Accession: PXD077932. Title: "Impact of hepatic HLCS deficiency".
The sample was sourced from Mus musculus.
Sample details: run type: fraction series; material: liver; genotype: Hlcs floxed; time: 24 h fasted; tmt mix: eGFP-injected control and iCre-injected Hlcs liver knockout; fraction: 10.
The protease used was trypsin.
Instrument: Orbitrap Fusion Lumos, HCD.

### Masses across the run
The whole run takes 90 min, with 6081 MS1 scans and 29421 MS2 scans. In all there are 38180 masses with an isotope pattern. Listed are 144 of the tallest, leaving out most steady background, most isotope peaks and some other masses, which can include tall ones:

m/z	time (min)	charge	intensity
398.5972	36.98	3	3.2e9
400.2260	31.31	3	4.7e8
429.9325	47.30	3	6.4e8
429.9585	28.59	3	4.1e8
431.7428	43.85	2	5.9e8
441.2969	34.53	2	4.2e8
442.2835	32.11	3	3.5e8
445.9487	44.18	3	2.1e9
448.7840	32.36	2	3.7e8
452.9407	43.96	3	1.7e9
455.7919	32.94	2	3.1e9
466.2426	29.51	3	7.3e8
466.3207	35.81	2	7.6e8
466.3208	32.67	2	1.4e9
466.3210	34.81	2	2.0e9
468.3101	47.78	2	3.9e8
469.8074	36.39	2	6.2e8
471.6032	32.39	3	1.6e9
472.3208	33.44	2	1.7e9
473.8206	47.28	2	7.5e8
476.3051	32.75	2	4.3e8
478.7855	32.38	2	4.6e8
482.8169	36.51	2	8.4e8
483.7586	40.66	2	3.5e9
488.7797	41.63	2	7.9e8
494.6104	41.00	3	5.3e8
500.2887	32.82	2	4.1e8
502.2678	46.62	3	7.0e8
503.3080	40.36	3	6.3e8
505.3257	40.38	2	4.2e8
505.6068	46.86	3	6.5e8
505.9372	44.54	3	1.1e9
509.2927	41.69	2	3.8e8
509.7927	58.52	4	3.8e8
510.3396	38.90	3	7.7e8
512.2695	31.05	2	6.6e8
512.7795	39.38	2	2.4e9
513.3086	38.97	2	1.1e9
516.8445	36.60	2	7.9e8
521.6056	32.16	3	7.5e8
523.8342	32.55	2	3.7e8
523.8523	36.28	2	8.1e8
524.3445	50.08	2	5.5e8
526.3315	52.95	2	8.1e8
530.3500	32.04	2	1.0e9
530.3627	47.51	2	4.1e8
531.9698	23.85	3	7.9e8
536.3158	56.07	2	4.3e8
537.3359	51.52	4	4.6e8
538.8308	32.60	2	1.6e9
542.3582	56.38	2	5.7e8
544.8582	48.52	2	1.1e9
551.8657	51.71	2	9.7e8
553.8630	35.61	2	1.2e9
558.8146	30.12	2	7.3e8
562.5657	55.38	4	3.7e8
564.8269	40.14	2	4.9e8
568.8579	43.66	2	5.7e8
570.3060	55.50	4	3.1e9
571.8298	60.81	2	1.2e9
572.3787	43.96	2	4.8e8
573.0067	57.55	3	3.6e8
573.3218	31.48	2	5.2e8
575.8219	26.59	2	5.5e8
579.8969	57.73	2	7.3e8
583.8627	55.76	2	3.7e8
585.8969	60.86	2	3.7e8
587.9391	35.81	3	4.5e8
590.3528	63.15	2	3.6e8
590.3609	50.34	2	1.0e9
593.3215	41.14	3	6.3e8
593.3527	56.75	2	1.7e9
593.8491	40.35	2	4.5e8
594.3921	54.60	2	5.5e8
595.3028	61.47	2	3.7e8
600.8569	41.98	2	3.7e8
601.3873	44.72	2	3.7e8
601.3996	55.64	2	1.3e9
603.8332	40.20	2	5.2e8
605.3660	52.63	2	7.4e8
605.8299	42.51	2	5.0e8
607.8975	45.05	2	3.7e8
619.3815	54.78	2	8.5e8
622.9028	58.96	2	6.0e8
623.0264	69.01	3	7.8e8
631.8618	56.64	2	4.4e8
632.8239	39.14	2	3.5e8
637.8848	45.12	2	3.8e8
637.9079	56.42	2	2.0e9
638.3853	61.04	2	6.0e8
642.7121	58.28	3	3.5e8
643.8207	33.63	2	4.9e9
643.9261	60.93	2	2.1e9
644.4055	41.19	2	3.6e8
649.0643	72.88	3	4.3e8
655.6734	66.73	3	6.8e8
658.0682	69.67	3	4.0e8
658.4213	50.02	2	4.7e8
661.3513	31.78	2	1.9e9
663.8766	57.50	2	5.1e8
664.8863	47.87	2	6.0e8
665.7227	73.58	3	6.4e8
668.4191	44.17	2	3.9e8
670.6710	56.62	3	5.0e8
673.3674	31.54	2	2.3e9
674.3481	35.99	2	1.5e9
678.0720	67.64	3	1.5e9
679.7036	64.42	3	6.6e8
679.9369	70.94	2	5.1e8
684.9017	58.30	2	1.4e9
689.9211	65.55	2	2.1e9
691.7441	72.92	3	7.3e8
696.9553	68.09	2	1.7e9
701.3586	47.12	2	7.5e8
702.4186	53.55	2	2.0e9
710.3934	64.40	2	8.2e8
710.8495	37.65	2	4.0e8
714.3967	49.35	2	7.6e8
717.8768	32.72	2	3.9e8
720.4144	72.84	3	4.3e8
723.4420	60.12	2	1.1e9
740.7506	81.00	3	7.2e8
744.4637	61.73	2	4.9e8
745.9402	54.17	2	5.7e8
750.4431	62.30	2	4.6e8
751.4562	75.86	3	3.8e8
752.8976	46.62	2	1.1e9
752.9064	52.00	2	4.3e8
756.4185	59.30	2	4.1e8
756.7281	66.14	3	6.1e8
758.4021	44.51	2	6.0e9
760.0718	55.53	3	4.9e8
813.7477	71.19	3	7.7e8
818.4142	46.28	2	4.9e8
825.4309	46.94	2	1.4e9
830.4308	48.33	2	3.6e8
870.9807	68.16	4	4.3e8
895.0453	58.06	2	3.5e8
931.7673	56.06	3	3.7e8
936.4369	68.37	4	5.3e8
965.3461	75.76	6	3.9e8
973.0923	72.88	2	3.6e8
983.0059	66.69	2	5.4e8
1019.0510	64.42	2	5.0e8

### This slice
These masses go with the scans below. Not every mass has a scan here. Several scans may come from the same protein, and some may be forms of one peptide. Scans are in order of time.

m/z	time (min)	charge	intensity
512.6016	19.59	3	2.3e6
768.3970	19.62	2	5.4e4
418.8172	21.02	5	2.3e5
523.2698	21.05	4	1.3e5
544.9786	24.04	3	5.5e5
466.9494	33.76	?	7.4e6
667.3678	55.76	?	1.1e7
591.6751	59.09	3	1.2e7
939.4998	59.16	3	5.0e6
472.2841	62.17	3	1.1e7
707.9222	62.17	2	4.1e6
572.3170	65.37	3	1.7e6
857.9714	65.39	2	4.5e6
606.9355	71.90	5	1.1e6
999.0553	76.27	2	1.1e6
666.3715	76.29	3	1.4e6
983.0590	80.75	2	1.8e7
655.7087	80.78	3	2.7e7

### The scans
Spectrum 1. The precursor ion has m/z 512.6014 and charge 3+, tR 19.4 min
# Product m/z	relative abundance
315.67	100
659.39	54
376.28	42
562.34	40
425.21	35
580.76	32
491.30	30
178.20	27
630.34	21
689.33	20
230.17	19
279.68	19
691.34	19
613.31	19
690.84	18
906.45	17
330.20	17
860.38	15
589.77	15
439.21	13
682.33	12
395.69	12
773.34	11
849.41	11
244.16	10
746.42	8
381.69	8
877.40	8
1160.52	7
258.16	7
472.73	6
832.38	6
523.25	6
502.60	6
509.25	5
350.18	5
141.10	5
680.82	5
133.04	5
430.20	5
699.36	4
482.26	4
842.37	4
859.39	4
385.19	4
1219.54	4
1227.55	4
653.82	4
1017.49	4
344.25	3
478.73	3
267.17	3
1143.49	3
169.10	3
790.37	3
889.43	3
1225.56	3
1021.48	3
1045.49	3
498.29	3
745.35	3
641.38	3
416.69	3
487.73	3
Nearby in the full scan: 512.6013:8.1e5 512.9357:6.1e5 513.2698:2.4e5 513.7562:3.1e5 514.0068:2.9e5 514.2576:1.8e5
Best candidate: [TMT6plex]-REDC[Carbamidomethyl]SPADK[TMT6plex]
Probability: 99%
Labelled peaks:
376.28  y1
491.30  y2
562.34  y3
659.39  y4
330.20  y4^2+
746.42  y5
906.45  y6
1021.48  y7
258.16  b2^2+
630.34  b3
315.67  b3^2+
790.37  b4
395.69  b4^2+
877.40  b5
439.21  b5^2+
487.73  b6^2+
1045.49  b7
523.25  b7^2+
1160.52  b8
580.76  b8^2+
641.38  y4-H2O
889.43  y6-NH3
498.29  b2-NH3
613.31  b3-NH3
773.34  b4-NH3
859.39  b5-H2O
860.38  b5-NH3
430.20  b5-H2O^2+
478.73  b6-H2O^2+
1143.49  b8-NH3
849.41  a5
1017.49  a7
141.10  internal PA-CO
169.10  internal PA
133.04  imm(C(cam))
230.17  intact tag

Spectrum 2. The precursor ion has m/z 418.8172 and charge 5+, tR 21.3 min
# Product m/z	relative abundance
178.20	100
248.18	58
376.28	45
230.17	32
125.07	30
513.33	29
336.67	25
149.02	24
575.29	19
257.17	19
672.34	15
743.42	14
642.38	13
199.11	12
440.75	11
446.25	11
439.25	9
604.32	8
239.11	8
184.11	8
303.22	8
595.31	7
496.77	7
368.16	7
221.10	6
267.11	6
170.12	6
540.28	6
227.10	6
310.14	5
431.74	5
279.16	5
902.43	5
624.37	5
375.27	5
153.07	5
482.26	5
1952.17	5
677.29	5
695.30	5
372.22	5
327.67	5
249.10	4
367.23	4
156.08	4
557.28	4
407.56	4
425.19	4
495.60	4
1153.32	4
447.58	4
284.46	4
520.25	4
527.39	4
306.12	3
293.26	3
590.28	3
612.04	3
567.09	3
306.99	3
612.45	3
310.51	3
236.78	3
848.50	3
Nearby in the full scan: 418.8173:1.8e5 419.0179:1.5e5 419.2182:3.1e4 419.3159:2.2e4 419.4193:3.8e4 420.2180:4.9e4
Best candidate: [TMT6plex]-NPPETDPTEHTEHK[TMT6plex]
Probability: 90%
Labelled peaks:
376.28  y1
513.33  y2
257.17  y2^2+
642.38  y3
743.42  y4
372.22  y4^2+
440.75  y5^2+
604.32  y8^2+
624.37  y3-H2O
431.74  y5-H2O^2+
595.31  y8-H2O^2+
368.16  internal TEH
695.30  internal PTEHTE
230.17  intact tag

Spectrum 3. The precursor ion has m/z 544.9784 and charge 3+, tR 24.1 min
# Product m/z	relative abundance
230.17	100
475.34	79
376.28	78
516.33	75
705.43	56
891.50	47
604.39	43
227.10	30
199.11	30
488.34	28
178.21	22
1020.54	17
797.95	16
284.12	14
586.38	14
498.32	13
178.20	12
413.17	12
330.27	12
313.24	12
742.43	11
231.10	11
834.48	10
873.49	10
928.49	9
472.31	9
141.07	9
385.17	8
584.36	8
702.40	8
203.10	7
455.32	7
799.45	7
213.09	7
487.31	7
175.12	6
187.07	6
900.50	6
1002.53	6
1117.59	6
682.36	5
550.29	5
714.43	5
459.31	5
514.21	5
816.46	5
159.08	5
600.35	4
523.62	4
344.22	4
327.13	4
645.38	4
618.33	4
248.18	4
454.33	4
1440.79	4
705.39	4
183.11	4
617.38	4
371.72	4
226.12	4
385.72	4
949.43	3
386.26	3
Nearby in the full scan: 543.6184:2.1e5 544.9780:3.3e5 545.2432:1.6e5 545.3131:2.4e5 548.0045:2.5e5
Best candidate: GTK[TMT6plex]PEGETEVK[TMT6plex]
Probability: 99%
Labelled peaks:
376.28  y1
475.34  y2
604.39  y3
705.43  y4
834.48  y5
891.50  y6
1020.54  y7
1117.59  y8
159.08  b2
516.33  b3
742.43  b5
371.72  b5^2+
799.45  b6
928.49  b7
586.38  y3-H2O
344.22  y4-H2O^2+
816.46  y5-H2O
873.49  y6-H2O
1002.53  y7-H2O
550.29  y8-H2O^2+
141.07  b2-H2O
498.32  b3-H2O
488.34  a3
714.43  a5
900.50  a7
187.07  internal EG
199.11  internal PE-CO
203.10  internal ET-CO
213.09  internal ET-H2O
227.10  internal PE
231.10  internal ET
284.12  internal PEG
413.17  internal PEGE
455.32  internal K[TMT6plex]P
459.31  internal TK[TMT6plex]
514.21  internal PEGET
584.36  internal K[TMT6plex]PE
230.17  intact tag

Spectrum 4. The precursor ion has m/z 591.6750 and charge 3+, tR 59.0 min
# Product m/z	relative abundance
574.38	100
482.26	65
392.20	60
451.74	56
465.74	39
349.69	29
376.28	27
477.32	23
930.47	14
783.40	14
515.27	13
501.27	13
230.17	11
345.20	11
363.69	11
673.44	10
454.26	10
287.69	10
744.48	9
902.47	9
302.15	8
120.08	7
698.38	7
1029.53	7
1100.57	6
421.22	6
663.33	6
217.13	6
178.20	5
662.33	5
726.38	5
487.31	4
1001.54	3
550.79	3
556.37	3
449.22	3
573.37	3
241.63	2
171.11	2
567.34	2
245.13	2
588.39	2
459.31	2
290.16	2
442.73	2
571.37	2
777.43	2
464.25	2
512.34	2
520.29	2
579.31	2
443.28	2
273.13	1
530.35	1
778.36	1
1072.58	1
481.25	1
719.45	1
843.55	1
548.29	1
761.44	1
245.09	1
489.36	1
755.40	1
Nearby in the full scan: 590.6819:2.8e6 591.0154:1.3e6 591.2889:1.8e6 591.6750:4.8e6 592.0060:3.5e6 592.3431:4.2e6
Best candidate: [TMT6plex]-DHPFGFVAVPTK[TMT6plex]
Probability: 99%
Labelled peaks:
376.28  y1
477.32  y2
574.38  y3
287.69  y3^2+
673.44  y4
744.48  y5
843.55  y6
345.20  b1
482.26  b2
241.63  b2^2+
579.31  b3
290.16  b3^2+
726.38  b4
363.69  b4^2+
783.40  b5
392.20  b5^2+
930.47  b6
465.74  b6^2+
1029.53  b7
515.27  b7^2+
1100.57  b8
550.79  b8^2+
459.31  y2-H2O
556.37  y3-H2O
464.25  b2-H2O
454.26  a2
698.38  a4
755.40  a5
902.47  a6
1001.54  a7
1072.58  a8
171.11  internal VA
217.13  internal PF-CO
245.13  internal PF
302.15  internal PFG
449.22  internal PFGF
548.29  internal PFGFV
120.08  imm(F)
230.17  intact tag

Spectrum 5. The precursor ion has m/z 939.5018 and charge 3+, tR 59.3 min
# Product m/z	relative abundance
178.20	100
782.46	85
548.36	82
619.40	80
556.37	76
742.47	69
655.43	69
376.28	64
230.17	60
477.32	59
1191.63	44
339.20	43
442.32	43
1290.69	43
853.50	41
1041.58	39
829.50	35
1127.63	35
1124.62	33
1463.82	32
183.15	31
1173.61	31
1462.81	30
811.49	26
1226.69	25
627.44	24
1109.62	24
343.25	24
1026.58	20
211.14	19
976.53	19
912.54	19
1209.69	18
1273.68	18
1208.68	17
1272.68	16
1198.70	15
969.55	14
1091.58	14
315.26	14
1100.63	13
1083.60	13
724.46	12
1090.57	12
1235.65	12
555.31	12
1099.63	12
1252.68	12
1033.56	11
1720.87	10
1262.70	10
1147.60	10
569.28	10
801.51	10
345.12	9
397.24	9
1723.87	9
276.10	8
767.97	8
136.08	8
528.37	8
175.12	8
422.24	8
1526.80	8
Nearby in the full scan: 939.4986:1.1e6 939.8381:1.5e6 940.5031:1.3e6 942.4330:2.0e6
Best candidate: [TMT6plex]-LVNVSSM[Oxidation]GGTVPLQM[Oxidation]TSAYAATK[TMT6plex]
Probability: 99%
Labelled peaks:
376.28  y1
477.32  y2
548.36  y3
619.40  y4
782.46  y5
853.50  y6
1041.58  y8
1526.80  y12
343.25  b1
442.32  b2
556.37  b3
655.43  b4
742.47  b5
829.50  b6
976.53  b7
1033.56  b8
1090.57  b9
1191.63  b10
1290.69  b11
1124.62  y9-CH4SO
1252.68  y10-CH4SO
1462.81  y12-CH4SO
724.46  b5-H2O
811.49  b6-H2O
912.54  b7-CH4SO
969.55  b8-CH4SO
1026.58  b9-CH4SO
1127.63  b10-CH4SO
1173.61  b10-H2O
1226.69  b11-CH4SO
1272.68  b11-H2O
315.26  a1
528.37  a3
627.44  a4
801.51  a6
1262.70  a11
183.15  internal PL-CO
211.14  internal PL
276.10  internal QM[Oxidation]
339.20  internal PLQ
136.08  imm(Y)
230.17  intact tag
1091.58  b9 M+1
1273.68  b11-H2O M+1
1463.82  y12-CH4SO M+1

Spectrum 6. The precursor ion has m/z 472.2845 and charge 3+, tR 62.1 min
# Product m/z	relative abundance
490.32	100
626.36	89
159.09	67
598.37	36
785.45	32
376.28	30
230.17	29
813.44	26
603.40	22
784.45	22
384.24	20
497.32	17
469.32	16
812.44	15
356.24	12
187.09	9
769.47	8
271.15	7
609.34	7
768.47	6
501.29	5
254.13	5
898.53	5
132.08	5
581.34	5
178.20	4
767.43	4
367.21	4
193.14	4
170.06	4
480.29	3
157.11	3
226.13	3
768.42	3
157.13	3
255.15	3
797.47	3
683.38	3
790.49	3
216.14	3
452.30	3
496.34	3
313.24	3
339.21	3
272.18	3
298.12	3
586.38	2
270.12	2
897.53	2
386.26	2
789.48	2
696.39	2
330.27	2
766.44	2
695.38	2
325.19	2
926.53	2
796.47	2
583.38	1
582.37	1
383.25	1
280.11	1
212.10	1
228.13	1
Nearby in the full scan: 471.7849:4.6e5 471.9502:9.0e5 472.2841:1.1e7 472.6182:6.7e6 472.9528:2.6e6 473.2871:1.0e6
Best candidate: RNLIEWLNK[TMT6plex]
Probability: 99%
Labelled peaks:
376.28  y1
490.32  y2
603.40  y3
789.48  y4
271.15  b2
384.24  b3
497.32  b4
626.36  b5
812.44  b6
586.38  y3-NH3
254.13  b2-NH3
367.21  b3-NH3
480.29  b4-NH3
609.34  b5-NH3
356.24  a3
469.32  a4
598.37  a5
784.45  a6
228.13  internal NL
159.09  imm(W)
230.17  intact tag

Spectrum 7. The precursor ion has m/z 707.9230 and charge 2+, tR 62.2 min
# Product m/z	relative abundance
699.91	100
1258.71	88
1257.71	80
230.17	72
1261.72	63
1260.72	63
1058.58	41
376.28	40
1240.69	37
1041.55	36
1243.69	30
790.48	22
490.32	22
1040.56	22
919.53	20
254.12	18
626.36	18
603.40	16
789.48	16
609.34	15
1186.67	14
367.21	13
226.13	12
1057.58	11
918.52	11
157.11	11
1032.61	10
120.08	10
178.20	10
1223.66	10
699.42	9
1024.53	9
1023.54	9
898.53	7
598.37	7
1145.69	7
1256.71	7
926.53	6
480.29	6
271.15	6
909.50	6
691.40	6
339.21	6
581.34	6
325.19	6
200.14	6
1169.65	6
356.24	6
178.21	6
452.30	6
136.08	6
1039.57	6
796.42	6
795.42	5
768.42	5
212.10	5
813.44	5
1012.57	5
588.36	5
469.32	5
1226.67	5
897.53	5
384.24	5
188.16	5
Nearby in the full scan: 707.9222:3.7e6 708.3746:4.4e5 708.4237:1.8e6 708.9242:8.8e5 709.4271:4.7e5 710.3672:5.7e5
The same neutral mass as scan 6, at another charge and at about the same time. Shared peaks include that scan's b2, b3, b5, y1, y2, y3 and y4.
Best candidate: RNLIEWLNK[TMT6plex]
Probability: 99%
Labelled peaks:
376.28  y1
490.32  y2
603.40  y3
789.48  y4
918.52  y5
271.15  b2
384.24  b3
626.36  b5
1039.57  b8
254.12  b2-NH3
367.21  b3-NH3
480.29  b4-NH3
609.34  b5-NH3
795.42  b6-NH3
356.24  a3
598.37  a5
230.17  intact tag

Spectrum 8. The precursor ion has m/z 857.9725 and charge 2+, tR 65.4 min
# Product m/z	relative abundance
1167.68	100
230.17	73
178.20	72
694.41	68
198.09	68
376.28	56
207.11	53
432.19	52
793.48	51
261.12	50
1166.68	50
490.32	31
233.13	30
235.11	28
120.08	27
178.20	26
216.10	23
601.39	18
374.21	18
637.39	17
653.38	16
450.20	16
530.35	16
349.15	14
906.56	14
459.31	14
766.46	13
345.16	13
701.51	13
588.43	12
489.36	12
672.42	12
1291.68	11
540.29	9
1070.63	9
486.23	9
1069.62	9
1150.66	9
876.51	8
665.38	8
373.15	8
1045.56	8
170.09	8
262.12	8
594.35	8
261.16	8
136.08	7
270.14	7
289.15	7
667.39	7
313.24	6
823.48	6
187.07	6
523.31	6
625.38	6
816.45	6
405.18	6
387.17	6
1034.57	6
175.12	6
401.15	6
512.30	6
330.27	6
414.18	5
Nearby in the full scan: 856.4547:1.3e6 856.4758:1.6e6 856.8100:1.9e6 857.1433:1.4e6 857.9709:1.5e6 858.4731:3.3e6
Best candidate: SFNTVPYIVGFNK[TMT6plex]
Probability: 99%
Labelled peaks:
376.28  y1
490.32  y2
637.39  y3
694.41  y4
793.48  y5
906.56  y6
1069.62  y7
1166.68  y8
235.11  b2
349.15  b3
450.20  b4
432.19  b4-H2O
207.11  a2
374.21  internal PYI
120.08  imm(F)
136.08  imm(Y)
230.17  intact tag
1070.63  y7 M+1

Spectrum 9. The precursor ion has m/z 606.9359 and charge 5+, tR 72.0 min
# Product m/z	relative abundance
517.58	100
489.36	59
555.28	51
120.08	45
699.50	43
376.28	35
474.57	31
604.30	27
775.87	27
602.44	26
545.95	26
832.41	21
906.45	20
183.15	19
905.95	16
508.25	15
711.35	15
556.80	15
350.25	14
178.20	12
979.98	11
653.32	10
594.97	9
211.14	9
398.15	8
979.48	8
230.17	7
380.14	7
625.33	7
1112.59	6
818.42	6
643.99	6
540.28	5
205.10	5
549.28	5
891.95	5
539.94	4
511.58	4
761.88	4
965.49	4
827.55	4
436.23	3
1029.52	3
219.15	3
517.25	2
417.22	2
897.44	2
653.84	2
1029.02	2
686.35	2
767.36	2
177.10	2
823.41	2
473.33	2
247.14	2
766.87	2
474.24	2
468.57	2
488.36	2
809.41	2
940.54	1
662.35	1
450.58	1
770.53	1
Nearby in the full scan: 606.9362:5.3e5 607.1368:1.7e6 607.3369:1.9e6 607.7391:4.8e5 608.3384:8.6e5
Best candidate: [TMT6plex]-RPQTVEGDHGDEIFFVFGAPLLK[TMT6plex]
Probability: 99%
Labelled peaks:
376.28  y1
489.36  y2
602.44  y3
699.50  y4
350.25  y4^2+
770.53  y5
827.55  y6
940.54  b6
1112.59  b8
556.80  b8^2+
625.33  b9^2+
417.22  b9^3+
653.84  b10^2+
436.23  b10^3+
711.35  b11^2+
474.57  b11^3+
775.87  b12^2+
517.58  b12^3+
832.41  b13^2+
555.28  b13^3+
905.95  b14^2+
604.30  b14^3+
979.48  b15^2+
653.32  b15^3+
1029.02  b16^2+
686.35  b16^3+
766.87  b12-H2O^2+
767.36  b12-NH3^2+
823.41  b13-H2O^2+
897.44  b14-NH3^2+
177.10  internal FG-CO
183.15  internal PL-CO
205.10  internal FG
211.14  internal PL
219.15  internal FV-CO
247.14  internal FV
120.08  imm(F)
230.17  intact tag
906.45  b14^2+ M+1
979.98  b15^2+ M+1
1029.52  b16^2+ M+1

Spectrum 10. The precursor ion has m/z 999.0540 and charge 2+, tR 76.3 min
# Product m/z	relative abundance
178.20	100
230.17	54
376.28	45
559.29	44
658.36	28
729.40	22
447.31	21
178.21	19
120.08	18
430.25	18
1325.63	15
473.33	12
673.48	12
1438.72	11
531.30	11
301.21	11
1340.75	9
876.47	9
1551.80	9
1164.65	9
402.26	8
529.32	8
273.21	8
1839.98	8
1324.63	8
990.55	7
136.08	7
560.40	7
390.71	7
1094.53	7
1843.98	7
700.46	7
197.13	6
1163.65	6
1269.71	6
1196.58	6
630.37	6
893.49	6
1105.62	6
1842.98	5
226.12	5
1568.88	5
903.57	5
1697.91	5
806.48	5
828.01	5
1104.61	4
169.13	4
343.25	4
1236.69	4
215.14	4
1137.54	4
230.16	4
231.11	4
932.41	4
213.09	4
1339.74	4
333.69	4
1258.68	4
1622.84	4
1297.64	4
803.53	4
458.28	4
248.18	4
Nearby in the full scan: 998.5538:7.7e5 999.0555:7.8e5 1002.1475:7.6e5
Best candidate: [TMT6plex]-AEEVAFW[Dioxidation]TELLAK[TMT6plex]
Probability: 90%
Labelled peaks:
376.28  y1
447.31  y2
560.40  y3
673.48  y4
903.57  y6
1339.74  y9
301.21  b1
430.25  b2
559.29  b3
658.36  b4
729.40  b5
876.47  b6
1094.53  b7
1324.63  b9
1104.61  y7-NH3
273.21  a1
402.26  a2
531.30  a3
630.37  a4
120.08  imm(F)
230.17  intact tag
1105.62  y7-NH3 M+1

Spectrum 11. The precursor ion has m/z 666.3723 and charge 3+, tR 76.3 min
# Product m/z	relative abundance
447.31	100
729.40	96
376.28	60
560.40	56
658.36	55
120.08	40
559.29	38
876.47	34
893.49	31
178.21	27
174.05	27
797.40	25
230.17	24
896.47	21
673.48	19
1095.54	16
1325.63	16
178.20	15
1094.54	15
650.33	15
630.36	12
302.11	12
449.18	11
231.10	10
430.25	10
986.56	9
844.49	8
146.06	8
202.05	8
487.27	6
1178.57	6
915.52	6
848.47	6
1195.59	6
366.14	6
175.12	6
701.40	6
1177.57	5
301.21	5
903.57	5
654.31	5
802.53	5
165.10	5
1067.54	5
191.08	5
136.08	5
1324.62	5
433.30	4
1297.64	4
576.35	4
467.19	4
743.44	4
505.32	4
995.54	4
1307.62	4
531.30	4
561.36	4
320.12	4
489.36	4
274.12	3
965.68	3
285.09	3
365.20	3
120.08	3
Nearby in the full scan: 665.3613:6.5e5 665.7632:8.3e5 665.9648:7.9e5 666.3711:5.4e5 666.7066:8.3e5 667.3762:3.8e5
The same neutral mass as scan 10, in a different charge state and at about the same time. The peaks in common include that scan's b6, b7, b9, y1, y2, y3, y4 and y6.
Best candidate: [TMT6plex]-AEEVAFW[Dioxidation]TELLAK[TMT6plex]
Probability: 90%
Labelled peaks:
376.28  y1
447.31  y2
560.40  y3
673.48  y4
802.53  y5
903.57  y6
301.21  b1
430.25  b2
559.29  b3
658.36  b4
729.40  b5
876.47  b6
1094.54  b7
1195.59  b8
1324.62  b9
1177.57  b8-H2O
531.30  a3
630.36  a4
701.40  a5
848.47  a6
231.10  internal TE
302.11  internal W[Dioxidation]T-H2O
320.12  internal W[Dioxidation]T
366.14  internal FW[Dioxidation]
449.18  internal FW[Dioxidation]T-H2O
467.19  internal FW[Dioxidation]T
120.08  imm(F)
230.17  intact tag
1095.54  b7 M+1
1178.57  b8-H2O M+1

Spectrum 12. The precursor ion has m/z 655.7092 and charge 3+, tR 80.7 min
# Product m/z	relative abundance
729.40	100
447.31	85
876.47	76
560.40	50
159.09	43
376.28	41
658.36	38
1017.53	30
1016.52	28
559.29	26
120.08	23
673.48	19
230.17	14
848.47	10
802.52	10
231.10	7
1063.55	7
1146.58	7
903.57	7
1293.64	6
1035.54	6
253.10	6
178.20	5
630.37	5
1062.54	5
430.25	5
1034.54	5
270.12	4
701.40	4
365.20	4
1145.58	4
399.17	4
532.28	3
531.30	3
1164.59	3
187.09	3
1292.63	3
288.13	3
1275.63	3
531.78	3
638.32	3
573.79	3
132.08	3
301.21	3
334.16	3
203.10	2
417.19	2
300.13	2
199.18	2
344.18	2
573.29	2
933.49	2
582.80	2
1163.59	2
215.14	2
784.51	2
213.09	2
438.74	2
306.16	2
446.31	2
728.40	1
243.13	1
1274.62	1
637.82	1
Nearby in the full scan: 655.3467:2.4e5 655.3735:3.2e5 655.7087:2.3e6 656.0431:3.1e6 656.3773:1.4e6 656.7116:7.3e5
Relative to scan 10, this peptide measures about 31.99 Da lighter. Recurring here: scan 10's b4, b5, b6, y1, y2, y3, y4 and y6. Shifted by that mass: scan 10's b7 to 1062.54, b9 to 1292.63.
Best candidate: [TMT6plex]-AEEVAFWTELLAK[TMT6plex]
Probability: 99%
Labelled peaks:
376.28  y1
447.31  y2
560.40  y3
673.48  y4
802.52  y5
903.57  y6
301.21  b1
430.25  b2
559.29  b3
658.36  b4
729.40  b5
876.47  b6
1062.54  b7
1163.59  b8
1292.63  b9
784.51  y5-H2O
1145.58  b8-H2O
1274.62  b9-H2O
531.30  a3
630.37  a4
701.40  a5
848.47  a6
203.10  internal TE-CO
213.09  internal TE-H2O
215.14  internal EL-CO
231.10  internal TE
243.13  internal EL
270.12  internal WT-H2O
288.13  internal WT
306.16  internal FW-CO
334.16  internal FW
344.18  internal TEL
120.08  imm(F)
159.09  imm(W)
230.17  intact tag
1063.55  b7 M+1

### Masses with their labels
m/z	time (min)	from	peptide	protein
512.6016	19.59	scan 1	[TMT6plex]-REDC[Carbamidomethyl]SPADK[TMT6plex]	Cmbl
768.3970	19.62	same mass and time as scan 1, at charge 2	[TMT6plex]-REDC[Carbamidomethyl]SPADK[TMT6plex]	Cmbl
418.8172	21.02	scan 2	[TMT6plex]-NPPETDPTEHTEHK[TMT6plex]	Ces1c
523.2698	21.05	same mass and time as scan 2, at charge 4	[TMT6plex]-NPPETDPTEHTEHK[TMT6plex]	Ces1c
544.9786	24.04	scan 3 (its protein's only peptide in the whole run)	GTK[TMT6plex]PEGETEVK[TMT6plex]	Strbp (rests on one peptide)
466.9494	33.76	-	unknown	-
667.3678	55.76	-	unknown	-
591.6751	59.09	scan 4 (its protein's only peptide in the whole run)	[TMT6plex]-DHPFGFVAVPTK[TMT6plex]	Ube2i (rests on one peptide)
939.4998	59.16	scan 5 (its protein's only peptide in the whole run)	[TMT6plex]-LVNVSSM[Oxidation]GGTVPLQM[Oxidation]TSAYAATK[TMT6plex]	Hsd17b2 (rests on one peptide)
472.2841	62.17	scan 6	RNLIEWLNK[TMT6plex]	Cmbl
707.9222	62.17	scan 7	RNLIEWLNK[TMT6plex]	Cmbl
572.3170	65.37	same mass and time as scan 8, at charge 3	SFNTVPYIVGFNK[TMT6plex]	Ces1c
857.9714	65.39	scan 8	SFNTVPYIVGFNK[TMT6plex]	Ces1c
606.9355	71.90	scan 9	[TMT6plex]-RPQTVEGDHGDEIFFVFGAPLLK[TMT6plex]	Ces1c
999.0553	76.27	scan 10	[TMT6plex]-AEEVAFW[Dioxidation]TELLAK[TMT6plex]	Ces1c
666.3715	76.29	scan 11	[TMT6plex]-AEEVAFW[Dioxidation]TELLAK[TMT6plex]	Ces1c
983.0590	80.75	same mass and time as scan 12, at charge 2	[TMT6plex]-AEEVAFWTELLAK[TMT6plex]	Ces1c
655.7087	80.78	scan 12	[TMT6plex]-AEEVAFWTELLAK[TMT6plex]	Ces1c

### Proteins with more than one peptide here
- Scans 1, 6 and 7: 2 peptides of Carboxymethylenebutenolidase homolog (Cmbl, Q8R1G2). These scans cover residues 219-227 and 235-243 of its 245 residues.
- Scans 2, 8, 9, 10, 11 and 12: 4 peptides of Carboxylesterase 1C (Ces1c, P23953). These scans cover residues 328-340, 447-469 and 528-554 of its 554 residues.